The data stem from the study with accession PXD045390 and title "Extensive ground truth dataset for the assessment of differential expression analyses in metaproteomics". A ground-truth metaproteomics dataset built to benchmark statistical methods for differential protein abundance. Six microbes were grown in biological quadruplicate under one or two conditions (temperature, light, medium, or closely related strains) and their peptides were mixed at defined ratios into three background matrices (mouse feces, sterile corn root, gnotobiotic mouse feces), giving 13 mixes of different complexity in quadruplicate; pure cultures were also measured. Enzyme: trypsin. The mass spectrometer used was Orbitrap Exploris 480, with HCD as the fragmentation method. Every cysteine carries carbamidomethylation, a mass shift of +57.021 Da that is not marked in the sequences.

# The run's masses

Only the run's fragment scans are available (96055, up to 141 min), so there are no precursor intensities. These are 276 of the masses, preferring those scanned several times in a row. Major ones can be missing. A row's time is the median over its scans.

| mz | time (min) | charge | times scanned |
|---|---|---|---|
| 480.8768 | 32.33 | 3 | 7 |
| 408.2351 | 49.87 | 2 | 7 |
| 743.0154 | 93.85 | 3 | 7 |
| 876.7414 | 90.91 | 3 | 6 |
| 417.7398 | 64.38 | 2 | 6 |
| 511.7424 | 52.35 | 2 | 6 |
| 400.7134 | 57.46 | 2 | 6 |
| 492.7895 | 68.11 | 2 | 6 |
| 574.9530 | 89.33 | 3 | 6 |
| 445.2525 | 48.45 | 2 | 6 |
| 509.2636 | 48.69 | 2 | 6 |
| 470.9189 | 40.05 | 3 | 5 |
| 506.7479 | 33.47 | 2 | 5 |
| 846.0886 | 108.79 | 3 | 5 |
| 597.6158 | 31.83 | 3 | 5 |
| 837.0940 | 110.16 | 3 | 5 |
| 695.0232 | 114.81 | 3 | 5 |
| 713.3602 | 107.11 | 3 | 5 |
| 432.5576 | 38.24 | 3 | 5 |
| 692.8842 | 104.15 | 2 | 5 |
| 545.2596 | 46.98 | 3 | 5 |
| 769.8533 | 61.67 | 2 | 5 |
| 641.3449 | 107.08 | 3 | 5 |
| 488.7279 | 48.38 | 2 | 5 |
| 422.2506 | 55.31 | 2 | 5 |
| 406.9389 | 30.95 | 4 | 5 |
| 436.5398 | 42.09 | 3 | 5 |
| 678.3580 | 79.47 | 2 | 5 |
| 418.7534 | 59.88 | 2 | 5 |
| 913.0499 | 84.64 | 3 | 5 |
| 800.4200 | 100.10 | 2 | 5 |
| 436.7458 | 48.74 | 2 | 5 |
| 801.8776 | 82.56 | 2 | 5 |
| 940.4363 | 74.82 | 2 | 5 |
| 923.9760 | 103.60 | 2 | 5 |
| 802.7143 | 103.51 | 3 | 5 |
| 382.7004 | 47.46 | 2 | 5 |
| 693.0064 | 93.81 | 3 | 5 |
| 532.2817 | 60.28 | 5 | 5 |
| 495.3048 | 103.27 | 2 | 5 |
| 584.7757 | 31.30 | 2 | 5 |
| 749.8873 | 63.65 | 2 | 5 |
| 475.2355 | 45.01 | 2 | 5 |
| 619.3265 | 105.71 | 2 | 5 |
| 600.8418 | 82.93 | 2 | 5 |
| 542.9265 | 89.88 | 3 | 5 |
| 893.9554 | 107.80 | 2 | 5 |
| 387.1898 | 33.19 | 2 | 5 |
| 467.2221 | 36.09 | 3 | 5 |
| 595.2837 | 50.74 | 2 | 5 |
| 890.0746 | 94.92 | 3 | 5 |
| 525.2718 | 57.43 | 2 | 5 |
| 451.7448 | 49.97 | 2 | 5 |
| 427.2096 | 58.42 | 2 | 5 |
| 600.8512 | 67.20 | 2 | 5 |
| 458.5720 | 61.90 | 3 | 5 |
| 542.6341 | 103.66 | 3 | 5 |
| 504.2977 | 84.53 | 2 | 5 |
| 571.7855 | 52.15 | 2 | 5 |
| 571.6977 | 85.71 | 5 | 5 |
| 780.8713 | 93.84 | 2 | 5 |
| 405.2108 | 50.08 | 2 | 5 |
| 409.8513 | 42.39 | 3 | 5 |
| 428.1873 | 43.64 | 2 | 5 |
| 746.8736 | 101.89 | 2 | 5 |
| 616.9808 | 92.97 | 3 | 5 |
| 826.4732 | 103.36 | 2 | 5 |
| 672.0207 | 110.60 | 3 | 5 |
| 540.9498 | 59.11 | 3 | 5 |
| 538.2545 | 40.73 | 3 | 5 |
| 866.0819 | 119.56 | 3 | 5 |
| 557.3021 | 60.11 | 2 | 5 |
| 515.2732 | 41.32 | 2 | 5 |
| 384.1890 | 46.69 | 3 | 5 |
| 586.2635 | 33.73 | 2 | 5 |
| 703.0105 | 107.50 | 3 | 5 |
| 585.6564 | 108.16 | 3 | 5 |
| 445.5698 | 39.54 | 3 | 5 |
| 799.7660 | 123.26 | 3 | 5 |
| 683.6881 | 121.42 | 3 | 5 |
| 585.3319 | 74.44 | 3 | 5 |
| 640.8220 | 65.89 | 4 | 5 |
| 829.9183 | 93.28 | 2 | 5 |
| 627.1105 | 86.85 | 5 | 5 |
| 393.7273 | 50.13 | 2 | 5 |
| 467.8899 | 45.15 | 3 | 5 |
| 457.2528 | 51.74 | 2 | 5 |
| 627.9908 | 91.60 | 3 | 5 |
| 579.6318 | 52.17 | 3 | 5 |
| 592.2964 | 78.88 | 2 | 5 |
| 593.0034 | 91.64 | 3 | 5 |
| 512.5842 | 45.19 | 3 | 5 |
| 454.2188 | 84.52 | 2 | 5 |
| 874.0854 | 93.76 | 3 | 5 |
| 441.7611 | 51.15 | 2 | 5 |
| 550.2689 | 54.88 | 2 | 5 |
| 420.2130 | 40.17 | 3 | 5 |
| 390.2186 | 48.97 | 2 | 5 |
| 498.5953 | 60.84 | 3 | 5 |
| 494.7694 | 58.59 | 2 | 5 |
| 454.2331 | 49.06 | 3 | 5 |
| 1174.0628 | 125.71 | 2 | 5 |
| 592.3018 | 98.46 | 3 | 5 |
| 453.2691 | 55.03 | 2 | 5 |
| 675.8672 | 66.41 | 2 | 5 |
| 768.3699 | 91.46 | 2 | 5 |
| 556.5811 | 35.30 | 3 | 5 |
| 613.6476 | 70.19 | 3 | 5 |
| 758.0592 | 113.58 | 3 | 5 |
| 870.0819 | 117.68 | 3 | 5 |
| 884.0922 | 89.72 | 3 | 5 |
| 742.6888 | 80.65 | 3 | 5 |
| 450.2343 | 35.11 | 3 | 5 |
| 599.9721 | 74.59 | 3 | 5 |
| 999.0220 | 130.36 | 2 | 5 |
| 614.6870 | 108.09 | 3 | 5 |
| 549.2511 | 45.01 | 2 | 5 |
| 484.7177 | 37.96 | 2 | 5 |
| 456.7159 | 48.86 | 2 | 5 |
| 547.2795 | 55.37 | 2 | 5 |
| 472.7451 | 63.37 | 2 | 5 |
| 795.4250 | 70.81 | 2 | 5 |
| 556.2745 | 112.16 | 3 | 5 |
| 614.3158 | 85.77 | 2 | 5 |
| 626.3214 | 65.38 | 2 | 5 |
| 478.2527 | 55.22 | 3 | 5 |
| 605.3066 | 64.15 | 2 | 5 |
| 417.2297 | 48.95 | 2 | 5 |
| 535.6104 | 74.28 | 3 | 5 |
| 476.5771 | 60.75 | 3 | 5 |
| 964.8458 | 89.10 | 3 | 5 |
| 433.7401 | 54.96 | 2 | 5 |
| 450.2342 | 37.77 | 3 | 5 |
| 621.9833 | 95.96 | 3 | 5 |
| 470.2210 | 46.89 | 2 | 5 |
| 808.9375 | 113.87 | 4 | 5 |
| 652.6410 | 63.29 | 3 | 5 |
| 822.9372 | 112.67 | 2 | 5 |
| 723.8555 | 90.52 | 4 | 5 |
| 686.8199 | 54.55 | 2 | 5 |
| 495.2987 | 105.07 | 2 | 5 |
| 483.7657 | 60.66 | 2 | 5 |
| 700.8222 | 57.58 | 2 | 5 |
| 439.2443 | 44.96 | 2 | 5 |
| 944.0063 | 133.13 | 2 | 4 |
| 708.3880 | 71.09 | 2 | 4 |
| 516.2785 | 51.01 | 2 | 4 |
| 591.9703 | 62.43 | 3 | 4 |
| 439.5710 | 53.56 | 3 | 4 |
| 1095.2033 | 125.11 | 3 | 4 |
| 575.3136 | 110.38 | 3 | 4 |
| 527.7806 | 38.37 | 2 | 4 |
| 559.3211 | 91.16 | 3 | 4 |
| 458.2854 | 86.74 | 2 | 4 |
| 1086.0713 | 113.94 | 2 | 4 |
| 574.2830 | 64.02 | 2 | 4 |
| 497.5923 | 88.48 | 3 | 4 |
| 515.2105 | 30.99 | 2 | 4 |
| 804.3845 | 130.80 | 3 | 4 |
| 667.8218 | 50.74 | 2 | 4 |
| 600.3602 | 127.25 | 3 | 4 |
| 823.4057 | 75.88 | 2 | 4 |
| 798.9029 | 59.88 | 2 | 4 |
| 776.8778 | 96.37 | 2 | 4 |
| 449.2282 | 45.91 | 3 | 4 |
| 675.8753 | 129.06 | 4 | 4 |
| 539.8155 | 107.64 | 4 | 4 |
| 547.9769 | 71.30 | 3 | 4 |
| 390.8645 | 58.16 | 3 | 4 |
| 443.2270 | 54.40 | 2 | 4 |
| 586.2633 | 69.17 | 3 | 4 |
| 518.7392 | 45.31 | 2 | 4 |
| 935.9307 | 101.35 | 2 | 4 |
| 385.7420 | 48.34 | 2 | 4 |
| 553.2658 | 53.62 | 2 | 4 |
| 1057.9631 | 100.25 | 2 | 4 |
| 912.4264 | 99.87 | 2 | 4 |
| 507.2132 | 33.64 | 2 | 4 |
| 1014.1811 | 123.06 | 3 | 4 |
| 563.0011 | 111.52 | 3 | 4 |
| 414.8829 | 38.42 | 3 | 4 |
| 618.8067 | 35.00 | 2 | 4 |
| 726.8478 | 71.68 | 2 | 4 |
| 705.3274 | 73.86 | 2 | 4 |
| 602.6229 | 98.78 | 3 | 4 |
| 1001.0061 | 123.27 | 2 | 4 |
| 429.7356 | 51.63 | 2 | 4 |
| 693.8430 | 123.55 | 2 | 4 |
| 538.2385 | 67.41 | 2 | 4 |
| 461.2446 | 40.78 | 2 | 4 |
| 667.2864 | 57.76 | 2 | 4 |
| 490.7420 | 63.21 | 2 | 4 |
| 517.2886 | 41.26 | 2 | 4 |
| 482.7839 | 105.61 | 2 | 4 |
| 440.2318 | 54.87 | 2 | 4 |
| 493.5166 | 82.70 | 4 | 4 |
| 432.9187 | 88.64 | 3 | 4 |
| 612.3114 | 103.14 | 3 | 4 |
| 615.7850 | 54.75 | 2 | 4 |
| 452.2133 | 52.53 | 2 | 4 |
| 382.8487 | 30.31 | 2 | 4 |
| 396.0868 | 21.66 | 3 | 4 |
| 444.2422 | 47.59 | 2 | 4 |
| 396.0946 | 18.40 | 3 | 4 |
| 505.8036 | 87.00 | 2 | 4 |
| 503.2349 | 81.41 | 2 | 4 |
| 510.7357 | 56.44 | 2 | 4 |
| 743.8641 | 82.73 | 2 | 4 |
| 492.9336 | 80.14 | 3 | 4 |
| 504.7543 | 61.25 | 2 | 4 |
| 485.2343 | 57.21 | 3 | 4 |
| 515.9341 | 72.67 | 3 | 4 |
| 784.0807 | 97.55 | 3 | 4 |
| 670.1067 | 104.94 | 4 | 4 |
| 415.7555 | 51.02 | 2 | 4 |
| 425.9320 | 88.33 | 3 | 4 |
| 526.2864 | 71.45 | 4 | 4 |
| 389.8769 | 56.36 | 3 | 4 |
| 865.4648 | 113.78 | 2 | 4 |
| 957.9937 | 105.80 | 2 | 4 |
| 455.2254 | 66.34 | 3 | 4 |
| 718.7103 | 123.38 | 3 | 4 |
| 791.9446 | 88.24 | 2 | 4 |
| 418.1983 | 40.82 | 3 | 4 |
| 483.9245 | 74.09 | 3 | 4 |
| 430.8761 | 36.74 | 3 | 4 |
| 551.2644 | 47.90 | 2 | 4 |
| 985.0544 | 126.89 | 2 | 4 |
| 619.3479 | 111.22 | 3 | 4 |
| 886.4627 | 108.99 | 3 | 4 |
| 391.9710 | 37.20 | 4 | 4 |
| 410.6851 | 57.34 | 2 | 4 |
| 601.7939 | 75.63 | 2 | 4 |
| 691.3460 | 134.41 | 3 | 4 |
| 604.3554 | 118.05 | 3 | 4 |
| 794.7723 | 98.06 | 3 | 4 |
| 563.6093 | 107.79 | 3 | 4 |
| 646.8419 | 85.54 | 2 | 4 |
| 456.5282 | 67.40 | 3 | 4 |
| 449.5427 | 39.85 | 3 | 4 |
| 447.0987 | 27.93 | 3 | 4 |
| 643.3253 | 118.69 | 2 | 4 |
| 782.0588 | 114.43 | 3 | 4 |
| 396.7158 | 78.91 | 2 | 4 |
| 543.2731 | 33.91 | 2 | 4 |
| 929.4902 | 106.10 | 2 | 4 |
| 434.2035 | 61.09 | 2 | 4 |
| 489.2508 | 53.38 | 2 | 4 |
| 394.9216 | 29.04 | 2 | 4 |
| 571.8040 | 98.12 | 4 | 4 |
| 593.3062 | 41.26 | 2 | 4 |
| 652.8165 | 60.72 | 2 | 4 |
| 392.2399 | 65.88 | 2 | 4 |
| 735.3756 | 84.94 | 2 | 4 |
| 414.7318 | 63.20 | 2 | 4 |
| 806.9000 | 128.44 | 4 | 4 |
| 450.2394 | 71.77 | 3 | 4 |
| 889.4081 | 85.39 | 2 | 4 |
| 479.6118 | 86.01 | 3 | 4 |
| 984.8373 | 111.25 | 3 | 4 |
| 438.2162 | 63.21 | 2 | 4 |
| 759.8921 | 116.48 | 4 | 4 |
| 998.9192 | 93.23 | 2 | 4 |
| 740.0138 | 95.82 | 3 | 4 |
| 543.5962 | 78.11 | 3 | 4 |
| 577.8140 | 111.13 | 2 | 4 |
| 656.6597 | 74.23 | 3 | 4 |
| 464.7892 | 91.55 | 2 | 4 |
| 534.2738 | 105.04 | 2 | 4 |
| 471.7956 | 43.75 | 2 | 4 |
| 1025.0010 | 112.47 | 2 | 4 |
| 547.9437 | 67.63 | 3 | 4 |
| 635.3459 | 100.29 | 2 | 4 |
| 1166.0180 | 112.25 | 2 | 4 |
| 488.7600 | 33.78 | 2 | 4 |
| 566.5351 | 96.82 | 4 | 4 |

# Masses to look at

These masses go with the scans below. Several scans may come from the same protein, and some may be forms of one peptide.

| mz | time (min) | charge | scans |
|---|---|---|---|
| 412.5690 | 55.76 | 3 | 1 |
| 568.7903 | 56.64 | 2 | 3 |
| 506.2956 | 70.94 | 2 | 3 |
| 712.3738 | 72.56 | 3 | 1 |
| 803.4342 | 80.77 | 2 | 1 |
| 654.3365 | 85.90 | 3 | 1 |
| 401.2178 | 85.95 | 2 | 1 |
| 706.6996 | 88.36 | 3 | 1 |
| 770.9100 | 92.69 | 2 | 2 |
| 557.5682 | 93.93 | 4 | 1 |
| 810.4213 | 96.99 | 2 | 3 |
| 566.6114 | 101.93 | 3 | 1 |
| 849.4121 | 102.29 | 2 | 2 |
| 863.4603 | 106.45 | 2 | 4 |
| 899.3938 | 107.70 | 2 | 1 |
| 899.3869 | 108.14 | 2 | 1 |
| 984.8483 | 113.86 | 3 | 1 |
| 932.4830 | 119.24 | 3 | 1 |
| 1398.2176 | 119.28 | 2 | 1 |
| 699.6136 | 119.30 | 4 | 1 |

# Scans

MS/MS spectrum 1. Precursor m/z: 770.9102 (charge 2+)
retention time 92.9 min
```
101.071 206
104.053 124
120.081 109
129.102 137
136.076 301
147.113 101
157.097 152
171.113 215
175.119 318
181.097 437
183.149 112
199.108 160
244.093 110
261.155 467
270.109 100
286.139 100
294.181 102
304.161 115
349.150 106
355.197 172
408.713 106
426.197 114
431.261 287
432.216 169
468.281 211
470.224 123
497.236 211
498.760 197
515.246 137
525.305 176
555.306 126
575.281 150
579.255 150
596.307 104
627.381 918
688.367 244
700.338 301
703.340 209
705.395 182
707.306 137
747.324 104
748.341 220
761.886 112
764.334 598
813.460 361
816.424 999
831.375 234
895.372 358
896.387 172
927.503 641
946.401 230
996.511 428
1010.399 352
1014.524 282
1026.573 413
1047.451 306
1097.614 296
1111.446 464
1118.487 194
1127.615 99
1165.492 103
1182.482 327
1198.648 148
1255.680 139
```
Labelled peaks: [(147.113, "y(1)"), (261.155, "y(3)"), (431.261, "y(5)"), (627.381, "y(7)"), (813.460, "y(8)"), (927.503, "y(9)"), (1026.573, "y(10)"), (1097.614, "y(11)"), (1198.648, "y(12)"), (1255.680, "y(13)"), (157.097, "b(2)"), (286.139, "b(3)"), (515.246, "b(6)"), (426.197, "b(5)-H2O"), (497.236, "b(6)-H2O"), (596.307, "b(7)-H2O"), (129.102, "a(2)"), (244.093, "int GEG")]
Call: VGEGTAVNWPVGIGGK
Probability correct: 99%
Not ruled out: none in contention
Probably mixed in: IPSAVGYQPTLATDMGQM[Oxidation]QER, charge 3, m/z 770.36; its peaks: y(1) 175.119, y(2) 304.161, y(3) 432.216, b(5) 468.281, b(6) 525.305, y(4) 579.255, b(7) 688.367, y(6) 764.334, b(8) 816.424, y(7) 895.372, y(8) 1010.399, b(10) 1014.524, y(9) 1111.446, b(11) 1127.615, y(10) 1182.482

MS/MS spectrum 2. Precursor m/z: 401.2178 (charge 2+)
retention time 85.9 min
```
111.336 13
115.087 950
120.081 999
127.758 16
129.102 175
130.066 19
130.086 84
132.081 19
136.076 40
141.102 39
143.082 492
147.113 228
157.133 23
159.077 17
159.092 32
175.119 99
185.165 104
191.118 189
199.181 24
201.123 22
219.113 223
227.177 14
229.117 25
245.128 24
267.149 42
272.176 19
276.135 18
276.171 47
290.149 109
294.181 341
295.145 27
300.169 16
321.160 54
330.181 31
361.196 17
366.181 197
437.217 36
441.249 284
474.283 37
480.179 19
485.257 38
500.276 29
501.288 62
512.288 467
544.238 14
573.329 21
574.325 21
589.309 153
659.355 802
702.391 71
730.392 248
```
Labelled peaks: [(147.113, "y(1)"), (294.181, "y(2)"), (441.249, "y(3)"), (512.288, "y(4)"), (659.355, "y(5)"), (330.181, "y(5)(2+)"), (730.392, "y(6)"), (143.082, "b(2)"), (290.149, "b(3)"), (129.102, "y(1)-H2O"), (130.086, "y(1)-NH3"), (276.171, "y(2)-H2O"), (115.087, "a(2)"), (191.118, "int AF-CO"), (219.113, "int AF"), (267.149, "int FF-CO"), (295.145, "int FF"), (366.181, "int FAF"), (437.217, "int AFAF"), (120.081, "immonium F")]
Call: AAFAFFK
Probability correct: 95%
Not ruled out: none in contention

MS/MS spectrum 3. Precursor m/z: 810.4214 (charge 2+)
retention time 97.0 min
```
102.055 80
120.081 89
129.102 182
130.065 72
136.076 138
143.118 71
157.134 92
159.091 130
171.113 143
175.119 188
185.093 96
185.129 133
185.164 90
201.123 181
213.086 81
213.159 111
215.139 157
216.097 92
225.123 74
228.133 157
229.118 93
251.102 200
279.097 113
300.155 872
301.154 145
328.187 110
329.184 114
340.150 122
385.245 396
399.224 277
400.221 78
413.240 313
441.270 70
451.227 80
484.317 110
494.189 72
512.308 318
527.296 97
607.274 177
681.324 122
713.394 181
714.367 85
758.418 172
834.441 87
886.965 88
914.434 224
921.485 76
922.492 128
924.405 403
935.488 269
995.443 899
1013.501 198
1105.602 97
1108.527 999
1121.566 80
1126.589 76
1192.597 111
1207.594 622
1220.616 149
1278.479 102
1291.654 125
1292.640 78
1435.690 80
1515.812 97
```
Labelled peaks: [(175.119, "y(1)"), (451.227, "y(3)"), (681.324, "y(5)"), (924.405, "y(7)"), (995.443, "y(8)"), (1108.527, "y(9)"), (1207.594, "y(10)"), (185.129, "b(2)"), (300.155, "b(3)"), (413.240, "b(4)"), (512.308, "b(5)"), (922.492, "b(9)-NH3"), (157.134, "a(2)"), (385.245, "a(4)"), (185.164, "int IV-CO"), (201.123, "int DI-CO"), (213.159, "int IV"), (229.118, "int DI"), (328.187, "int DIV"), (399.224, "int ADIV"), (441.270, "int DIVI"), (102.055, "immonium E"), (120.081, "immonium F")]
Call: LADIVIANETEFER
Probability correct: 99%
Not ruled out: none in contention

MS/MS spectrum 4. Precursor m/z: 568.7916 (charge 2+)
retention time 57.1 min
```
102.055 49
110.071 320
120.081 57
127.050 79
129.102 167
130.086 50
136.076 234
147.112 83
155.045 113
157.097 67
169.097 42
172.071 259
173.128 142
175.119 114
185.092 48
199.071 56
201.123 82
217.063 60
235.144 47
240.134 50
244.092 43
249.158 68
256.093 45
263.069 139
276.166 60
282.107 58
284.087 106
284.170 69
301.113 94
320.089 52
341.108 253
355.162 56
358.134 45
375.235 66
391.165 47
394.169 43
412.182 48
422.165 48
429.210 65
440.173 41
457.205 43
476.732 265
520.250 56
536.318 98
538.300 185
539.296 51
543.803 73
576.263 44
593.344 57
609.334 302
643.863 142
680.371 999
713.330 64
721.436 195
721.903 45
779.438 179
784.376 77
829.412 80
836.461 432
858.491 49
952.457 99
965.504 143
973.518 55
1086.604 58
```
Labelled peaks: [(175.119, "y(1)"), (276.166, "y(2)"), (375.235, "y(3)"), (538.300, "y(4)"), (609.334, "y(5)"), (680.371, "y(6)"), (779.438, "y(7)"), (836.461, "y(8)"), (965.504, "y(9)"), (172.071, "b(2)"), (301.113, "b(3)"), (358.134, "b(4)"), (457.205, "b(5)"), (155.045, "b(2)-NH3"), (284.087, "b(3)-NH3"), (341.108, "b(4)-NH3"), (440.173, "b(5)-NH3"), (429.210, "a(5)"), (129.102, "int GV-CO"), (157.097, "int GV"), (173.128, "int VT-CO"), (201.123, "int VT"), (244.092, "int NE"), (102.055, "immonium E"), (136.076, "immonium Y")]
Call: GNEGVAAYVTR
Probability correct: 99%
Not ruled out: none in contention
Probably mixed in: M[Oxidation]DGVTVIDHPLVQHK, charge 3, m/z 568.96; its peaks: y(1) 147.112, b(2) 263.069, y(2) 284.170, b(3) 320.089, y(6) 721.436, y(7) 858.491, y(8) 973.518, y(9) 1086.604

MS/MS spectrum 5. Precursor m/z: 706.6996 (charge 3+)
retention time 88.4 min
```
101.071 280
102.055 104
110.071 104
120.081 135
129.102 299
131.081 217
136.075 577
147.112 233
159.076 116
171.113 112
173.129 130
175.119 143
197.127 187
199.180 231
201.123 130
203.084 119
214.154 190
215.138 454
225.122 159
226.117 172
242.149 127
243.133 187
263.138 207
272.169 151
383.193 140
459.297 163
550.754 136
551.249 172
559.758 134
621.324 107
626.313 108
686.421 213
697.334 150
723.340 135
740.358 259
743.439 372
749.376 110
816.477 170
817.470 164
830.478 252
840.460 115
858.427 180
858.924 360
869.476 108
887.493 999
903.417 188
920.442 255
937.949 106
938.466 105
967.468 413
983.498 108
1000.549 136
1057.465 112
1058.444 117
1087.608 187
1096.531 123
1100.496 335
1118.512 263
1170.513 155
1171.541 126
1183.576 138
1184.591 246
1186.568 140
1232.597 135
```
Labelled peaks: [(147.112, "y(1)"), (459.297, "y(4)"), (686.421, "y(7)"), (743.439, "y(8)"), (830.478, "y(9)"), (887.493, "y(10)"), (1087.608, "y(12)"), (626.313, "b(6)"), (740.358, "b(7)"), (903.417, "b(8)"), (1118.512, "b(10)"), (559.758, "b(10)(2+)"), (129.102, "y(1)-H2O"), (869.476, "y(10)-H2O"), (723.340, "b(7)-NH3"), (1100.496, "b(10)-H2O"), (550.754, "b(10)-H2O(2+)"), (551.249, "b(10)-NH3(2+)"), (242.149, "int GIA"), (101.071, "immonium Q"), (136.075, "immonium Y")]
Call: [Gln->pyro-Glu]-QTGDKLNYQSIGSGGGIAQIK
Probability correct: 99%
Not ruled out: none in contention

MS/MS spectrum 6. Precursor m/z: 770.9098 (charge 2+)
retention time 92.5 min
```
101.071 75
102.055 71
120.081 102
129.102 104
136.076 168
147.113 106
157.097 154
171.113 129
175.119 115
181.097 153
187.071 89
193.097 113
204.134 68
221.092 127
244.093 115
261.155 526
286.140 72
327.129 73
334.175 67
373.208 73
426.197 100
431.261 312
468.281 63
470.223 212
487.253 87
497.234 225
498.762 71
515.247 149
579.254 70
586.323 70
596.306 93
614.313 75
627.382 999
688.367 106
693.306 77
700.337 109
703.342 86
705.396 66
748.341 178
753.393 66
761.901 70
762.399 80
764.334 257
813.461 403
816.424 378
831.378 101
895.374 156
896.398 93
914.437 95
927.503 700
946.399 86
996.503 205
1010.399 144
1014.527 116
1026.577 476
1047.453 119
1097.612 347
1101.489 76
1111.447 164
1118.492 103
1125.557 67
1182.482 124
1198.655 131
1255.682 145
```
Same precursor as scan 1 and at about the same time. The peaks in common include scan 1's y(5), y(7), y(8), y(9), y(10), y(11), y(12) and y(13).
Labelled peaks: [(147.113, "y(1)"), (204.134, "y(2)"), (261.155, "y(3)"), (431.261, "y(5)"), (627.382, "y(7)"), (813.461, "y(8)"), (927.503, "y(9)"), (1026.577, "y(10)"), (1097.612, "y(11)"), (1198.655, "y(12)"), (1255.682, "y(13)"), (157.097, "b(2)"), (286.140, "b(3)"), (515.247, "b(6)"), (614.313, "b(7)"), (914.437, "b(9)"), (426.197, "b(5)-H2O"), (497.234, "b(6)-H2O"), (596.306, "b(7)-H2O"), (129.102, "a(2)"), (487.253, "a(6)"), (586.323, "a(7)"), (761.901, "prec-H2O(2+)"), (762.399, "prec-NH3(2+)"), (171.113, "int AV"), (187.071, "int GE"), (244.093, "int GEG"), (102.055, "immonium E")]
Call: VGEGTAVNWPVGIGGK
Probability correct: 99%
Not ruled out: none in contention
Probably mixed in: IPSAVGYQPTLATDMGQM[Oxidation]QER, charge 3, m/z 770.37; its peaks: y(1) 175.119, b(5) 468.281, y(4) 579.254, b(7) 688.367, y(6) 764.334, b(8) 816.424, y(7) 895.374, y(8) 1010.399, b(10) 1014.527, y(9) 1111.447, y(10) 1182.482

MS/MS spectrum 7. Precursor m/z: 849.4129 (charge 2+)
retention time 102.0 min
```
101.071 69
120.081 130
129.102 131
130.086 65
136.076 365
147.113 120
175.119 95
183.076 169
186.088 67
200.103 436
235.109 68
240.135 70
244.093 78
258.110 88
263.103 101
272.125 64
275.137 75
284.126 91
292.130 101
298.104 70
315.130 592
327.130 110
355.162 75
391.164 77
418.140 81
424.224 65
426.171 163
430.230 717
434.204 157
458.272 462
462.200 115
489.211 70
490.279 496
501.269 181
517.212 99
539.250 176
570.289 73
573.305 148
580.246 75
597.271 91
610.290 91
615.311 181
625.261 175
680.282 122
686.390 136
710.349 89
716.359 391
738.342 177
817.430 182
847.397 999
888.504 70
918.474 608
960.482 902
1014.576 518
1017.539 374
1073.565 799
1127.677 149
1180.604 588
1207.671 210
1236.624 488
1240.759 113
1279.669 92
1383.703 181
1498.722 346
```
Labelled peaks: [(147.113, "y(1)"), (430.230, "y(4)"), (501.269, "y(5)"), (615.311, "y(6)"), (716.359, "y(7)"), (847.397, "y(8)"), (960.482, "y(9)"), (1073.565, "y(10)"), (1236.624, "y(11)"), (1383.703, "y(12)"), (1498.722, "y(13)"), (200.103, "b(2)"), (315.130, "b(3)"), (462.200, "b(4)"), (625.261, "b(5)"), (738.342, "b(6)"), (129.102, "y(1)-H2O"), (130.086, "y(1)-NH3"), (183.076, "b(2)-NH3"), (298.104, "b(3)-NH3"), (434.204, "a(4)"), (597.271, "a(5)"), (710.349, "a(6)"), (186.088, "int NA"), (235.109, "int DF-CO"), (244.093, "int QD"), (263.103, "int DF"), (284.126, "int PGE"), (355.162, "int APGE"), (391.164, "int QDF"), (424.224, "int FYL"), (539.250, "int DFYL"), (101.071, "immonium Q"), (120.081, "immonium F"), (136.076, "immonium Y")]
Call: AQDFYLIMTNAPGEK
Probability correct: 99%
Not ruled out: none in contention
Probably mixed in: AADCVYVTMIDPVSR, charge 2, m/z 848.90; its peaks: y(1) 175.119, b(3) 258.110, b(4) 418.140, y(4) 458.272, y(7) 817.430, y(8) 918.474, y(9) 1017.539, y(10) 1180.604, y(11) 1279.669

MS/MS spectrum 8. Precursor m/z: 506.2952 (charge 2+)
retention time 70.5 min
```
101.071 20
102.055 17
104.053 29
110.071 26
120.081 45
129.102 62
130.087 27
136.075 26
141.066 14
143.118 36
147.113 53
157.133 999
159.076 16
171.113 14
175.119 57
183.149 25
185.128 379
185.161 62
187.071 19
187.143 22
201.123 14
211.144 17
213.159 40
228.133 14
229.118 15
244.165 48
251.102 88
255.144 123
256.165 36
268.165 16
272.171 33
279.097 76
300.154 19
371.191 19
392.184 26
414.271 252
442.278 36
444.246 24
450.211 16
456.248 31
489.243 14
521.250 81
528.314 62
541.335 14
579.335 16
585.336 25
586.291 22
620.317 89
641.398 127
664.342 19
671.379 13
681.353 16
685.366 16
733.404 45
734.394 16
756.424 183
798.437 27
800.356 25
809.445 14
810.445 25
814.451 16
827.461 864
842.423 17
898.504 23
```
Labelled peaks: [(147.113, "y(1)"), (414.271, "y(4)"), (528.314, "y(5)"), (641.398, "y(6)"), (756.424, "y(7)"), (827.461, "y(8)"), (185.128, "b(2)"), (256.165, "b(3)"), (371.191, "b(4)"), (129.102, "y(1)-H2O"), (130.087, "y(1)-NH3"), (809.445, "y(8)-H2O"), (157.133, "a(2)"), (143.118, "int GL-CO"), (159.076, "int AD-CO"), (171.113, "int GL"), (187.071, "int AD"), (201.123, "int DL-CO"), (228.133, "int LN"), (229.118, "int DL"), (268.165, "int PGL"), (300.154, "int IAD")]
Call: AIADLNPGLK
Probability correct: 99%
Not ruled out: none in contention

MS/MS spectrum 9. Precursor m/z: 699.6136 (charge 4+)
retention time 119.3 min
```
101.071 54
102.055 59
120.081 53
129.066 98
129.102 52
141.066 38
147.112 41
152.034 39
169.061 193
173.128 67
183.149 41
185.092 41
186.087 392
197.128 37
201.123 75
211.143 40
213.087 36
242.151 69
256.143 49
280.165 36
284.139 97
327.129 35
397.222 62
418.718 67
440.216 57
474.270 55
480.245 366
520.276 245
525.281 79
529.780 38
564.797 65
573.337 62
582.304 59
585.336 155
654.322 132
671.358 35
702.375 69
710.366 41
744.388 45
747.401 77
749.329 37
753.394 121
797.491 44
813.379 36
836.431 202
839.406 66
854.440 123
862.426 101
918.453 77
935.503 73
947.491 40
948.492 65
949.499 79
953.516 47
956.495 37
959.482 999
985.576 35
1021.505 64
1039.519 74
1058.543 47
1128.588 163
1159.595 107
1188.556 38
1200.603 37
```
Labelled peaks: [(474.270, "y(4)"), (573.337, "y(5)"), (702.375, "y(6)"), (918.453, "y(8)"), (1128.588, "y(10)"), (564.797, "y(10)(2+)"), (242.151, "b(3)"), (101.071, "immonium Q"), (102.055, "immonium E")]
Call: AAVAGSLACLEAGAQPSIPLSEEVADRI
Probability correct: 60%
Not ruled out: none in contention

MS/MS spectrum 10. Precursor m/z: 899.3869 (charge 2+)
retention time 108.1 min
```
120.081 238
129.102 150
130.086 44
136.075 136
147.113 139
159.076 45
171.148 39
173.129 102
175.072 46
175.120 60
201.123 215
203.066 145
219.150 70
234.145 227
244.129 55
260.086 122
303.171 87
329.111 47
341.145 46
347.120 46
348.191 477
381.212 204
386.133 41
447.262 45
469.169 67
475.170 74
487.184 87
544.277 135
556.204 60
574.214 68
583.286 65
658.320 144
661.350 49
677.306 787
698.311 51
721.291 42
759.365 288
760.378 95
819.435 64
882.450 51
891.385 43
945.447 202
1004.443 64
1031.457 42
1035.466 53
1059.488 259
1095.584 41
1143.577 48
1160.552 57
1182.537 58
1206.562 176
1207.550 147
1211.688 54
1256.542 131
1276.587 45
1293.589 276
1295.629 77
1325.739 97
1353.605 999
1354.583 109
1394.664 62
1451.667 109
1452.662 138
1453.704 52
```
Labelled peaks: [(147.113, "y(1)"), (234.145, "y(2)"), (381.212, "y(3)"), (544.277, "y(4)"), (658.320, "y(5)"), (759.365, "y(6)"), (945.447, "y(7)"), (1059.488, "y(8)"), (1206.562, "y(9)"), (1293.589, "y(10)"), (1451.667, "y(12)"), (203.066, "b(2)"), (260.086, "b(3)"), (347.120, "b(4)"), (129.102, "y(1)-H2O"), (130.086, "y(1)-NH3"), (329.111, "b(4)-H2O"), (386.133, "b(5)-H2O"), (487.184, "b(6)-H2O"), (574.214, "b(7)-H2O"), (175.072, "a(2)"), (159.076, "int GT"), (120.081, "immonium F"), (136.075, "immonium Y"), (1452.662, "y(12) M+1")]
Call: SDGSGTSFNWTNYFSK
Probability correct: 99%
Not ruled out: none in contention

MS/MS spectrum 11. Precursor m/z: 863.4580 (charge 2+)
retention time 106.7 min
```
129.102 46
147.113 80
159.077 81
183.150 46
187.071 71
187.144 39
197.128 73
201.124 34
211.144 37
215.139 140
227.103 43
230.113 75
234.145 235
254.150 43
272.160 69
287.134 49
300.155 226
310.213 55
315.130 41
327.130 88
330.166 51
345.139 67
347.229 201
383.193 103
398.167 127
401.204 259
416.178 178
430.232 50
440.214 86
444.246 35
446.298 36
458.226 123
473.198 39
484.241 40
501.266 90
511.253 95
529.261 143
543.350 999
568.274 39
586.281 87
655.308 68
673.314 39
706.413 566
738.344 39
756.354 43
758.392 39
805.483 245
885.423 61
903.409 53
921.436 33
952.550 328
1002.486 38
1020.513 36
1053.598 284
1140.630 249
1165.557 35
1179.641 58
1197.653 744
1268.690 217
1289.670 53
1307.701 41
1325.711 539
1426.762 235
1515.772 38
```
Labelled peaks: [(147.113, "y(1)"), (234.145, "y(2)"), (347.229, "y(3)"), (446.298, "y(4)"), (543.350, "y(5)"), (706.413, "y(6)"), (805.483, "y(7)"), (952.550, "y(8)"), (1053.598, "y(9)"), (1140.630, "y(10)"), (1197.653, "y(11)"), (1268.690, "y(12)"), (1325.711, "y(13)"), (1426.762, "y(14)"), (187.071, "b(2)"), (300.155, "b(3)"), (401.204, "b(4)"), (458.226, "b(5)"), (529.261, "b(6)"), (586.281, "b(7)"), (673.314, "b(8)"), (921.436, "b(10)"), (129.102, "y(1)-H2O"), (1179.641, "y(11)-H2O"), (1307.701, "y(13)-H2O"), (383.193, "b(4)-H2O"), (440.214, "b(5)-H2O"), (511.253, "b(6)-H2O"), (568.274, "b(7)-H2O"), (655.308, "b(8)-H2O"), (756.354, "b(9)-H2O"), (1002.486, "b(11)-H2O"), (1165.557, "b(12)-H2O"), (159.077, "a(2)"), (272.160, "a(3)"), (430.232, "a(5)"), (501.266, "a(6)"), (187.144, "int IT-CO"), (197.128, "int PV"), (201.124, "int LS"), (215.139, "int IT"), (230.113, "int TGA"), (287.134, "int TGAG"), (310.213, "int PVL"), (330.166, "int DIT")]
Call: ADITGAGSTFVYPVLSK
Probability correct: 99%
Not ruled out: none in contention

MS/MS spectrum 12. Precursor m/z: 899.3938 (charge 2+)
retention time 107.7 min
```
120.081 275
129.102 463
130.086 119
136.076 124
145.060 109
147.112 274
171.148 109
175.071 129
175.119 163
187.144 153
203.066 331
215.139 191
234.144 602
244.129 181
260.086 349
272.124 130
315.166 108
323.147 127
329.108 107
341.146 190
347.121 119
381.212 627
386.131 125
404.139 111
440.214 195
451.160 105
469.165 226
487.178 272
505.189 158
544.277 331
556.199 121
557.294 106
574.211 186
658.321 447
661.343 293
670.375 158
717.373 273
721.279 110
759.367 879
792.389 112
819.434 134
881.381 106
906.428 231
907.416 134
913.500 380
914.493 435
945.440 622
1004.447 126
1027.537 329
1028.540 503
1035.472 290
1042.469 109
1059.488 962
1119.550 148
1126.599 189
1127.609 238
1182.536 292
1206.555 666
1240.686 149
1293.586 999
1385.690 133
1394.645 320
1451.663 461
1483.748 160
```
Same precursor as scan 10 and at about the same time. Shared peaks include scan 10's y(4), y(5), y(6), y(7), y(8), y(9), y(10) and y(12).
Labelled peaks: [(147.112, "y(1)"), (234.144, "y(2)"), (381.212, "y(3)"), (544.277, "y(4)"), (658.321, "y(5)"), (759.367, "y(6)"), (945.440, "y(7)"), (1059.488, "y(8)"), (1206.555, "y(9)"), (1293.586, "y(10)"), (1394.645, "y(11)"), (1451.663, "y(12)"), (203.066, "b(2)"), (260.086, "b(3)"), (347.121, "b(4)"), (404.139, "b(5)"), (505.189, "b(6)"), (129.102, "y(1)-H2O"), (130.086, "y(1)-NH3"), (1042.469, "y(8)-NH3"), (329.108, "b(4)-H2O"), (386.131, "b(5)-H2O"), (487.178, "b(6)-H2O"), (574.211, "b(7)-H2O"), (721.279, "b(8)-H2O"), (175.071, "a(2)"), (145.060, "int GS"), (120.081, "immonium F"), (136.076, "immonium Y")]
Call: SDGSGTSFNWTNYFSK
Probability correct: 99%
Not ruled out: none in contention
Probably mixed in: TLVDGALVNPVPVSVCR, charge 2, m/z 898.49; its peaks: y(1) 175.119, b(2) 215.139, b(6) 557.294, b(7) 670.375, y(6) 717.373, y(9) 1027.537, y(10) 1126.599

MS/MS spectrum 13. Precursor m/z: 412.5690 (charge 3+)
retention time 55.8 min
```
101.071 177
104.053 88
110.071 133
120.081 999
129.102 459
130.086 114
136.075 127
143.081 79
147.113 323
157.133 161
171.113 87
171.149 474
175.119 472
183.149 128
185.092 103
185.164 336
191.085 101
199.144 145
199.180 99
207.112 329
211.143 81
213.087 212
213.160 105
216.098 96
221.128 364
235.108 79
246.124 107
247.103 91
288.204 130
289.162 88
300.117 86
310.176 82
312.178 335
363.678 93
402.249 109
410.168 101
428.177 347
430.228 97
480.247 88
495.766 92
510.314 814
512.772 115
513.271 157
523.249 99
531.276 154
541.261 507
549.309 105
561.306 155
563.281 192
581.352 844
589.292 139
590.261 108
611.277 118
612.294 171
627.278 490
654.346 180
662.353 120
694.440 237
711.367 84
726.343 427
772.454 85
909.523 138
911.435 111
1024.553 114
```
Labelled peaks: [(175.119, "y(1)"), (312.178, "y(2)"), (510.314, "y(4)"), (581.352, "y(5)"), (694.440, "y(6)"), (909.523, "y(8)"), (1024.553, "y(9)"), (561.306, "y(10)(2+)"), (211.143, "b(2)"), (541.261, "b(5)"), (654.346, "b(6)"), (523.249, "b(5)-H2O"), (183.149, "a(2)"), (300.117, "int PDS"), (428.177, "int PDSQ"), (612.294, "int PDSQIA"), (101.071, "immonium Q"), (110.071, "immonium H")]
Call: LPDSQIAVVHR via the M+1 peak
Probability correct: 99%
Not ruled out: none in contention

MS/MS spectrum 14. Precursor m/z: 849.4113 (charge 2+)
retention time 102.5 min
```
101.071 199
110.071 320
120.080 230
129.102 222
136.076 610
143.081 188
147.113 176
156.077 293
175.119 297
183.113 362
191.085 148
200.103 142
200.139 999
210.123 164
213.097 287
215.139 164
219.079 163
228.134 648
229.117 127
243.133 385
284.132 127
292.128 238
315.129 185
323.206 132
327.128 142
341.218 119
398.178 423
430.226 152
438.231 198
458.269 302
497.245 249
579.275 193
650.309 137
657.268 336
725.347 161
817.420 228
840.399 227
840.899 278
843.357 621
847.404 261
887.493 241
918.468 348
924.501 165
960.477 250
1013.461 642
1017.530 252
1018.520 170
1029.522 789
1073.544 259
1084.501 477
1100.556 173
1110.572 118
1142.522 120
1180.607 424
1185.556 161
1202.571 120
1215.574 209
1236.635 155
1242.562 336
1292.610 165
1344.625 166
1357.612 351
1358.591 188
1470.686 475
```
The same precursor as scan 7. Recurring here: scan 7's b(2), b(3), y(1), y(4), y(8), y(9) and y(11).
Labelled peaks: [(147.113, "y(1)"), (430.226, "y(4)"), (847.404, "y(8)"), (960.477, "y(9)"), (1236.635, "y(11)"), (200.103, "b(2)"), (315.129, "b(3)"), (129.102, "y(1)-H2O"), (840.399, "prec-H2O(2+)"), (840.899, "prec-NH3(2+)"), (101.071, "immonium Q"), (120.080, "immonium F"), (136.076, "immonium Y")]
Call: AQDFYLIMTNAPGEK
Probability correct: 99%
Not ruled out: none in contention

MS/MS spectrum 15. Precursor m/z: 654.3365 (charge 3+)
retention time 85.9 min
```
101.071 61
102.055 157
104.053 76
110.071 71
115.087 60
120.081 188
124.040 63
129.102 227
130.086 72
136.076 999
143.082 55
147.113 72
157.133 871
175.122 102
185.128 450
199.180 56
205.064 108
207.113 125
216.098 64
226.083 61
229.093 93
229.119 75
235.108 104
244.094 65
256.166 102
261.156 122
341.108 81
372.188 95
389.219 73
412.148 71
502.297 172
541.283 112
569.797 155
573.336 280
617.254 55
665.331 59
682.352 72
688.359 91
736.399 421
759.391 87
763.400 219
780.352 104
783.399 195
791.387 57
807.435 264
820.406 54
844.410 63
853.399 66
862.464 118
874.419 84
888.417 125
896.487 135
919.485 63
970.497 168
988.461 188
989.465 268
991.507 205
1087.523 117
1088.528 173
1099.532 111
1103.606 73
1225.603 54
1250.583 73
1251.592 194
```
Labelled peaks: [(147.113, "y(1)"), (261.156, "y(2)"), (389.219, "y(3)"), (502.297, "y(4)"), (573.336, "y(5)"), (736.399, "y(6)"), (807.435, "y(7)"), (970.497, "y(8)"), (1099.532, "y(9)"), (763.400, "b(7)"), (862.464, "b(8)"), (991.507, "b(9)"), (1225.603, "b(11)"), (129.102, "y(1)-H2O"), (130.086, "y(1)-NH3"), (372.188, "y(3)-NH3"), (101.071, "immonium Q"), (102.055, "immonium E"), (136.076, "immonium Y")]
Call: VKDSIGYVEYAYALQNK
Probability correct: 99%
Not ruled out: none in contention

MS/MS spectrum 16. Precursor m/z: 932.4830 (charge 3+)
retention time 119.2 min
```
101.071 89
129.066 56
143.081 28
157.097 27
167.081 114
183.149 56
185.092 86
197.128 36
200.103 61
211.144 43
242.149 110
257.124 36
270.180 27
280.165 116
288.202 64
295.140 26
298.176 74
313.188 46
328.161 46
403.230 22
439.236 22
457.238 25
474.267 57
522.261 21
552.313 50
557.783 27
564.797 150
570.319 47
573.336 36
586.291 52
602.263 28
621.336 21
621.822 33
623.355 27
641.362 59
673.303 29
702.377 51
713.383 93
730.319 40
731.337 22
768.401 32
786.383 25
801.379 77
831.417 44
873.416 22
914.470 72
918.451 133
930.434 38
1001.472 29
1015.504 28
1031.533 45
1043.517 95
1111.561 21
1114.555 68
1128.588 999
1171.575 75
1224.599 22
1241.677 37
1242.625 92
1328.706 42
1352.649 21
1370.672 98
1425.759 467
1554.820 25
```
Labelled peaks: [(288.202, "y(2)"), (403.230, "y(3)"), (474.267, "y(4)"), (573.336, "y(5)"), (702.377, "y(6)"), (831.417, "y(7)"), (918.451, "y(8)"), (1031.533, "y(9)"), (1128.588, "y(10)"), (564.797, "y(10)(2+)"), (1241.677, "y(11)"), (621.336, "y(11)(2+)"), (1328.706, "y(12)"), (1425.759, "y(13)"), (713.383, "y(13)(2+)"), (143.081, "b(2)"), (242.149, "b(3)"), (313.188, "b(4)"), (457.238, "b(6)"), (570.319, "b(7)"), (641.362, "b(8)"), (914.470, "b(10)"), (1043.517, "b(11)"), (1114.555, "b(12)"), (1171.575, "b(13)"), (1242.625, "b(14)"), (1370.672, "b(15)"), (1111.561, "y(10)-NH3"), (768.401, "y(14)-H2O(2+)"), (552.313, "b(7)-H2O"), (623.355, "b(8)-H2O"), (1224.599, "b(14)-H2O"), (1352.649, "b(15)-H2O"), (129.066, "int AG"), (157.097, "int PS-CO"), (167.081, "int PS-H2O"), (183.149, "int IP-CO"), (185.092, "int PS"), (200.103, "int AQ"), (211.144, "int IP"), (257.124, "int GAQ"), (280.165, "int PSI-H2O"), (298.176, "int PSI"), (328.161, "int AGAQ"), (101.071, "immonium Q")]
Call: AAVAGSLACLEAGAQPSIPLSEEVADRI
Probability correct: 99%
Not ruled out: none in contention

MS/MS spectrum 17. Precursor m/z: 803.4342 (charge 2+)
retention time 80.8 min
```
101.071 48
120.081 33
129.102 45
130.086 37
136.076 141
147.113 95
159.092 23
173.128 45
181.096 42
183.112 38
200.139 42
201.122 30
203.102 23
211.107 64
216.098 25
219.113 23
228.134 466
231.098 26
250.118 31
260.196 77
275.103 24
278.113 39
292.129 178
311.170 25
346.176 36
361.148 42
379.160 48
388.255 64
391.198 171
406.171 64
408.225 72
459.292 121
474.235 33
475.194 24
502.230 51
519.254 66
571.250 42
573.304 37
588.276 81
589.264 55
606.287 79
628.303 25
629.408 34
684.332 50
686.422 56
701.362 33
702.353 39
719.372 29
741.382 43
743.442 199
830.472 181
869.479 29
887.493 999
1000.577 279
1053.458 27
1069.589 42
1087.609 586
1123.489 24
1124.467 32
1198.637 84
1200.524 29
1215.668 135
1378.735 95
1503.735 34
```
Compared with scan 5, the neutral mass is about 512.22 Da lighter. Recurring here: scan 5's y(1), y(4), y(7), y(8), y(9), y(10) and y(12). Moved by the same mass: scan 5's b(7) to 228.134 (b(2) here), b(8) to 391.198 (b(3) here), b(10) to 606.287 (b(5) here).
Labelled peaks: [(147.113, "y(1)"), (260.196, "y(2)"), (388.255, "y(3)"), (459.292, "y(4)"), (686.422, "y(7)"), (743.442, "y(8)"), (830.472, "y(9)"), (887.493, "y(10)"), (1000.577, "y(11)"), (1087.609, "y(12)"), (1215.668, "y(13)"), (1378.735, "y(14)"), (228.134, "b(2)"), (391.198, "b(3)"), (519.254, "b(4)"), (606.287, "b(5)"), (719.372, "b(6)"), (129.102, "y(1)-H2O"), (130.086, "y(1)-NH3"), (869.479, "y(10)-H2O"), (1069.589, "y(12)-H2O"), (1198.637, "y(13)-NH3"), (211.107, "b(2)-NH3"), (502.230, "b(4)-NH3"), (588.276, "b(5)-H2O"), (589.264, "b(5)-NH3"), (701.362, "b(6)-H2O"), (200.139, "a(2)"), (173.128, "int SI-CO"), (183.112, "int SI-H2O"), (201.122, "int SI"), (216.098, "int QS"), (250.118, "int NY-CO"), (278.113, "int NY"), (292.129, "int YQ"), (361.148, "int YQS-H2O"), (379.160, "int YQS"), (406.171, "int NYQ"), (101.071, "immonium Q"), (136.076, "immonium Y")]
Call: LNYQSIGSGGGIAQIK
Probability correct: 99%
Not ruled out: none in contention

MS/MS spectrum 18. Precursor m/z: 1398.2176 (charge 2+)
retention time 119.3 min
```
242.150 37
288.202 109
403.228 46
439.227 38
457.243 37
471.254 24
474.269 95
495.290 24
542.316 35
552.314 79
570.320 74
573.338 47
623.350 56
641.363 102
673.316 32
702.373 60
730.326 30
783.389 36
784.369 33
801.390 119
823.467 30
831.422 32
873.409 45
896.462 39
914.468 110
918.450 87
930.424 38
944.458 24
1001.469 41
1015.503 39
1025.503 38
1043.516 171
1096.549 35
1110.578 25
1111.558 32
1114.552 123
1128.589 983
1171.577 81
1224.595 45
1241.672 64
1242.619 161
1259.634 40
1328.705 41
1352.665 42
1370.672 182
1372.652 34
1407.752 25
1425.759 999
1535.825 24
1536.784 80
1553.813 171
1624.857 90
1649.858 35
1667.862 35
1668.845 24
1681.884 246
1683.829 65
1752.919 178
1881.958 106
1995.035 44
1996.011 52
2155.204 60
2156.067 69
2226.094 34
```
The same neutral mass as scan 16, at another charge and at about the same time. Recurring here: scan 16's y(5), y(6), y(7), y(8), y(10), y(11), y(12) and y(13).
Labelled peaks: [(288.202, "y(2)"), (403.228, "y(3)"), (474.269, "y(4)"), (573.338, "y(5)"), (702.373, "y(6)"), (831.422, "y(7)"), (918.450, "y(8)"), (1128.589, "y(10)"), (1241.672, "y(11)"), (1328.705, "y(12)"), (1425.759, "y(13)"), (1553.813, "y(14)"), (1624.857, "y(15)"), (1681.884, "y(16)"), (1752.919, "y(17)"), (1881.958, "y(18)"), (1995.035, "y(19)"), (2226.094, "y(21)"), (242.150, "b(3)"), (457.243, "b(6)"), (570.320, "b(7)"), (641.363, "b(8)"), (801.390, "b(9)"), (914.468, "b(10)"), (1043.516, "b(11)"), (1114.552, "b(12)"), (1171.577, "b(13)"), (1242.619, "b(14)"), (1370.672, "b(15)"), (1667.862, "b(18)"), (1110.578, "y(10)-H2O"), (1111.558, "y(10)-NH3"), (1407.752, "y(13)-H2O"), (1535.825, "y(14)-H2O"), (1536.784, "y(14)-NH3"), (439.227, "b(6)-H2O"), (552.314, "b(7)-H2O"), (623.350, "b(8)-H2O"), (783.389, "b(9)-H2O"), (896.462, "b(10)-H2O"), (1025.503, "b(11)-H2O"), (1096.549, "b(12)-H2O"), (1224.595, "b(14)-H2O"), (1352.665, "b(15)-H2O")]
Call: AAVAGSLACLEAGAQPSIPLSEEVADRI
Probability correct: 99%
Not ruled out: none in contention

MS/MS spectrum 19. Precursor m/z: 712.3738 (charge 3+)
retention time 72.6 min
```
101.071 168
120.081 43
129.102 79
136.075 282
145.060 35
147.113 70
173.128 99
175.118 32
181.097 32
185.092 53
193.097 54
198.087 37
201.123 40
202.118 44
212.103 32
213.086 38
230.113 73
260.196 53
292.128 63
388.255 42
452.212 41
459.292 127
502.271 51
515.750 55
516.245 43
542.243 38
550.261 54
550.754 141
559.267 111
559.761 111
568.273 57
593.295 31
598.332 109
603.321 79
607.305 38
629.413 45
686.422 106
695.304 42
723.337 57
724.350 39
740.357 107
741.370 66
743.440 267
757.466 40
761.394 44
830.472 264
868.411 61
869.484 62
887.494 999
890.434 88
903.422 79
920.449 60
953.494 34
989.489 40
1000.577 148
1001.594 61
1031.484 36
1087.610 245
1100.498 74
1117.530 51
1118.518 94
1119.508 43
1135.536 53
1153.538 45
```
Relative to scan 5, the neutral mass is about 17.02 Da heavier. Recurring here: that scan's y(1), y(4), y(7), y(8), y(9), y(10) and y(12). Moved by the same mass, divided by the ion's charge: that scan's b(8) to 920.449, b(10) to 1135.536, b(10)(2+) to 568.273.
Labelled peaks: [(147.113, "y(1)"), (260.196, "y(2)"), (388.255, "y(3)"), (459.292, "y(4)"), (686.422, "y(7)"), (743.440, "y(8)"), (830.472, "y(9)"), (887.494, "y(10)"), (1000.577, "y(11)"), (1087.610, "y(12)"), (230.113, "b(2)"), (920.449, "b(8)"), (1135.536, "b(10)"), (568.273, "b(10)(2+)"), (129.102, "y(1)-H2O"), (869.484, "y(10)-H2O"), (212.103, "b(2)-H2O"), (213.086, "b(2)-NH3"), (740.357, "b(7)-NH3"), (903.422, "b(8)-NH3"), (452.212, "b(8)-NH3(2+)"), (1031.484, "b(9)-NH3"), (515.750, "b(9)-H2O(2+)"), (516.245, "b(9)-NH3(2+)"), (1117.530, "b(10)-H2O"), (1118.518, "b(10)-NH3"), (559.267, "b(10)-H2O(2+)"), (559.761, "b(10)-NH3(2+)"), (101.071, "a(1)"), (202.118, "a(2)"), (145.060, "int GS"), (173.128, "int SI-CO"), (201.123, "int SI"), (292.128, "int YQ"), (136.075, "immonium Y")]
Call: QTGDKLNYQSIGSGGGIAQIK
Probability correct: 99%
Not ruled out: none in contention

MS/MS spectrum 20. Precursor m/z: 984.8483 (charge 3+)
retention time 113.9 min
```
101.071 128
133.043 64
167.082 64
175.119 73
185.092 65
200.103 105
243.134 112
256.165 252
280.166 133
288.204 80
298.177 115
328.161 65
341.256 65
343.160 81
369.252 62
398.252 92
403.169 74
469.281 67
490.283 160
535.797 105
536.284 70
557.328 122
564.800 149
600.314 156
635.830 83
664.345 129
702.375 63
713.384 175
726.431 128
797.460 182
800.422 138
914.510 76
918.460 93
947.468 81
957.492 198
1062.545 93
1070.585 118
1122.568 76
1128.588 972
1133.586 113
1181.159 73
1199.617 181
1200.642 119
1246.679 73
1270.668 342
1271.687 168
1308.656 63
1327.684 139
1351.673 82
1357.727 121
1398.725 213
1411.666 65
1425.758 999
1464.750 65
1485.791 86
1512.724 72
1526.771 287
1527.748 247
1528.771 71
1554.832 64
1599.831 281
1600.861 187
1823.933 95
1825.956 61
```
Labelled peaks: [(288.204, "y(2)"), (702.375, "y(6)"), (918.460, "y(8)"), (1128.588, "y(10)"), (564.800, "y(10)(2+)"), (1425.758, "y(13)"), (713.384, "y(13)(2+)"), (398.252, "b(4)"), (469.281, "b(5)"), (726.431, "b(8)"), (797.460, "b(9)"), (957.492, "b(10)"), (1070.585, "b(11)"), (535.797, "b(11)(2+)"), (1199.617, "b(12)"), (600.314, "b(12)(2+)"), (1270.668, "b(13)"), (635.830, "b(13)(2+)"), (1327.684, "b(14)"), (664.345, "b(14)(2+)"), (1398.725, "b(15)"), (1526.771, "b(16)"), (1823.933, "b(19)"), (167.082, "int PS-H2O"), (185.092, "int PS"), (200.103, "int AQ"), (243.134, "int LE"), (280.166, "int PSI-H2O"), (298.177, "int PSI"), (328.161, "int AGAQ"), (101.071, "immonium Q"), (133.043, "immonium C(cam)")]
Call: RAAVAGSLACLEAGAQPSIPLSEEVADRI via the M+1 peak
Probability correct: 99%
Not ruled out: none in contention

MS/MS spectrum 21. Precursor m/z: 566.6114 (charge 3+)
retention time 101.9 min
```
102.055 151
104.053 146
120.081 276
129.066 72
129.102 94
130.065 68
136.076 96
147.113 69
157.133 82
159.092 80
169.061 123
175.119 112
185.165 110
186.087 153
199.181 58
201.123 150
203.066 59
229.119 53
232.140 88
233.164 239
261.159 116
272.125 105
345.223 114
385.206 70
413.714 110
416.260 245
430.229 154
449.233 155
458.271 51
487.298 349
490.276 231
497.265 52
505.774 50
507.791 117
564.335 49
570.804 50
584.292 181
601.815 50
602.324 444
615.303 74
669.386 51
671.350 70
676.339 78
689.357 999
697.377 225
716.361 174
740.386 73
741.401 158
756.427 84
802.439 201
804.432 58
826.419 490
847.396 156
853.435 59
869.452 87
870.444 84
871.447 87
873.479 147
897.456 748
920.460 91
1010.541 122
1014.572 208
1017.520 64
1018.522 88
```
The same neutral mass as scan 7, in a different charge state and at about the same time. Recurring here: that scan's y(1), y(4), y(6), y(7) and y(8).
Labelled peaks: [(147.113, "y(1)"), (430.229, "y(4)"), (615.303, "y(6)"), (716.361, "y(7)"), (847.396, "y(8)"), (129.102, "y(1)-H2O"), (102.055, "immonium E"), (104.053, "immonium M"), (120.081, "immonium F"), (136.076, "immonium Y")]
Call: AQDFYLIMTNAPGEK
Probability correct: 90%
Not ruled out: none in contention
Probably mixed in: RPGWSLEALSDAALGR, charge 3, m/z 566.96; its peaks: y(1) 175.119, y(2) 232.140, y(3) 345.223, y(4) 416.260, y(5) 487.298, b(4) 497.265, b(5) 584.292, y(6) 602.324, y(7) 689.357, b(6) 697.377, y(8) 802.439, b(7) 826.419, y(9) 873.479, b(8) 897.456, b(9) 1010.541

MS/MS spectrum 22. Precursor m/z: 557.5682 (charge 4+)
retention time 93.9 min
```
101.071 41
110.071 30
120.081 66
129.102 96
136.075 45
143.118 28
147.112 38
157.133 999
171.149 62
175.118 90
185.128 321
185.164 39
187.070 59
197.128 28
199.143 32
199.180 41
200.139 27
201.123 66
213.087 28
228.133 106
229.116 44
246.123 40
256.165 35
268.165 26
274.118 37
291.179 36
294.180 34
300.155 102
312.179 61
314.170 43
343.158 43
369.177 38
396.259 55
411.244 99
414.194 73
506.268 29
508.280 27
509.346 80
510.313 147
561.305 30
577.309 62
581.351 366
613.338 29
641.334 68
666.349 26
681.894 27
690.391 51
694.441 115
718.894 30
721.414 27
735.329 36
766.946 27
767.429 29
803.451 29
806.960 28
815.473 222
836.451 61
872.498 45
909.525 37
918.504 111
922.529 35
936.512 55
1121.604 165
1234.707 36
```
Labelled peaks: [(175.118, "y(1)"), (312.179, "y(2)"), (411.244, "y(3)"), (510.313, "y(4)"), (581.351, "y(5)"), (291.179, "y(5)(2+)"), (694.441, "y(6)"), (909.525, "y(8)"), (1121.604, "y(10)"), (561.305, "y(10)(2+)"), (681.894, "y(12)(2+)"), (766.946, "y(14)(2+)"), (815.473, "y(15)(2+)"), (872.498, "y(16)(2+)"), (185.128, "b(2)"), (256.165, "b(3)"), (806.960, "y(15)-NH3(2+)"), (157.133, "a(2)"), (171.149, "int VV-CO"), (187.070, "int AD"), (199.143, "int VV"), (200.139, "int LN-CO"), (201.123, "int DL-CO"), (213.087, "int PD"), (228.133, "int LN"), (229.116, "int DL"), (268.165, "int PGL"), (300.155, "int IAD"), (343.158, "int DLN"), (396.259, "int PGLK"), (414.194, "int ADLN"), (509.346, "int PGLKL"), (101.071, "immonium Q"), (110.071, "immonium H")]
Call: AIADLNPGLKLPDSQIAVVHR
Probability correct: 99%
Not ruled out: none in contention

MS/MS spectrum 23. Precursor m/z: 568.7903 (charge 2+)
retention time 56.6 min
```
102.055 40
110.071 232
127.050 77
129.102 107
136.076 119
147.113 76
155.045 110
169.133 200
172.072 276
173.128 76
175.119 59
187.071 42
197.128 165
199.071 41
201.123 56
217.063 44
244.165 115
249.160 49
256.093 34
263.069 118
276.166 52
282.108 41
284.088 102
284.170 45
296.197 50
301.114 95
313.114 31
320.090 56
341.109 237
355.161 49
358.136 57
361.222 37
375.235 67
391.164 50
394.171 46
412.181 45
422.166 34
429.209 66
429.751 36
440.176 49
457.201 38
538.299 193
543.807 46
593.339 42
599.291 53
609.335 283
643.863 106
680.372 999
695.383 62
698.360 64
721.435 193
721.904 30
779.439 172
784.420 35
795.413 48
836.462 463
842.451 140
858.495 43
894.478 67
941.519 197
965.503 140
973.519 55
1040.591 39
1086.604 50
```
Same precursor as scan 4 and at about the same time. The peaks in common include scan 4's y(2), y(3), y(4), y(5), y(6), y(7), y(8) and y(9).
Labelled peaks: [(175.119, "y(1)"), (276.166, "y(2)"), (375.235, "y(3)"), (538.299, "y(4)"), (609.335, "y(5)"), (680.372, "y(6)"), (779.439, "y(7)"), (836.462, "y(8)"), (965.503, "y(9)"), (172.072, "b(2)"), (301.114, "b(3)"), (358.136, "b(4)"), (457.201, "b(5)"), (155.045, "b(2)-NH3"), (284.088, "b(3)-NH3"), (341.109, "b(4)-NH3"), (440.176, "b(5)-NH3"), (429.209, "a(5)"), (173.128, "int VT-CO"), (187.071, "int EG"), (201.123, "int VT"), (102.055, "immonium E"), (136.076, "immonium Y")]
Call: GNEGVAAYVTR
Probability correct: 99%
Not ruled out: none in contention
Probably mixed in: M[Oxidation]DGVTVIDHPLVQHK, charge 3, m/z 568.96; its peaks: y(1) 147.113, b(2) 263.069, y(2) 284.170, b(3) 320.090, y(6) 721.435, y(7) 858.495, y(8) 973.519, y(9) 1086.604

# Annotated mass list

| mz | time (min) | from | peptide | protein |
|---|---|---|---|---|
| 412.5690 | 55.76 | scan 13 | LPDSQIAVVHR via the M+1 peak | Phosphate-binding protein PstS (Q1MIN3) |
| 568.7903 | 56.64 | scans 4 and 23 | GNEGVAAYVTR | Phosphate-binding protein PstS (Q1MIN3) |
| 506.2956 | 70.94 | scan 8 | AIADLNPGLK | Phosphate-binding protein PstS (Q1MIN3) |
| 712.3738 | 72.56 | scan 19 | QTGDKLNYQSIGSGGGIAQIK | Phosphate-binding protein PstS (Q1MIN3) |
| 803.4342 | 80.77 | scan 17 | LNYQSIGSGGGIAQIK | Phosphate-binding protein PstS (Q1MIN3) |
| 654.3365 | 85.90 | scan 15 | VKDSIGYVEYAYALQNK | Phosphate-binding protein PstS (Q1MIN3) |
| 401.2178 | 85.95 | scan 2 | AAFAFFK | Phosphate-binding protein PstS (Q1MIN3) |
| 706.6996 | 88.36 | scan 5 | [Gln->pyro-Glu]-QTGDKLNYQSIGSGGGIAQIK | Phosphate-binding protein PstS (Q1MIN3) |
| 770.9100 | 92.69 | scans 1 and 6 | VGEGTAVNWPVGIGGK | Phosphate-binding protein PstS (Q1MIN3) |
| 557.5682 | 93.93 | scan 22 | AIADLNPGLKLPDSQIAVVHR | Phosphate-binding protein PstS (Q1MIN3) |
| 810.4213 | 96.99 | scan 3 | LADIVIANETEFER | rbsK2 |
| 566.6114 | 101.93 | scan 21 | AQDFYLIMTNAPGEK | Phosphate-binding protein PstS (Q1MIN3) |
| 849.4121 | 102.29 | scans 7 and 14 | AQDFYLIMTNAPGEK | Phosphate-binding protein PstS (Q1MIN3) |
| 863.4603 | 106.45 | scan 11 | ADITGAGSTFVYPVLSK | Phosphate-binding protein PstS (Q1MIN3) |
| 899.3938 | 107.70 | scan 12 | SDGSGTSFNWTNYFSK | Phosphate-binding protein PstS (Q1MIN3) |
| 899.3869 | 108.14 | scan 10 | SDGSGTSFNWTNYFSK | Phosphate-binding protein PstS (Q1MIN3) |
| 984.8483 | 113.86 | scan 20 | RAAVAGSLACLEAGAQPSIPLSEEVADRI via the M+1 peak | rbsK2 |
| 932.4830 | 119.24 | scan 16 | AAVAGSLACLEAGAQPSIPLSEEVADRI | rbsK2 |
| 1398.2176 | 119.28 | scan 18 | AAVAGSLACLEAGAQPSIPLSEEVADRI | rbsK2 |
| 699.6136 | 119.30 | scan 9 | AAVAGSLACLEAGAQPSIPLSEEVADRI (uncertain) | rbsK2, if the peptide is right |

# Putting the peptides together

- Scans 1, 2, 4, 5, 6, 7, 8, 10, 11, 12, 13, 14, 15, 17, 19, 21, 22 and 23: 12 peptides of Phosphate-binding protein PstS (RL1682, Q1MIN3, Rhizobium johnstonii). These scans cover residues 56-72, 80-100, 169-205, 214-257, 290-304 and 328-334 of its 370 residues.
- Scans 3, 16, 18 and 20: 3 peptides of Ribokinase (rbsK2, Q1MM84, Rhizobium johnstonii). These scans cover residues 174-187 and 271-299 of its 299 residues. Scan 9 may belong here too.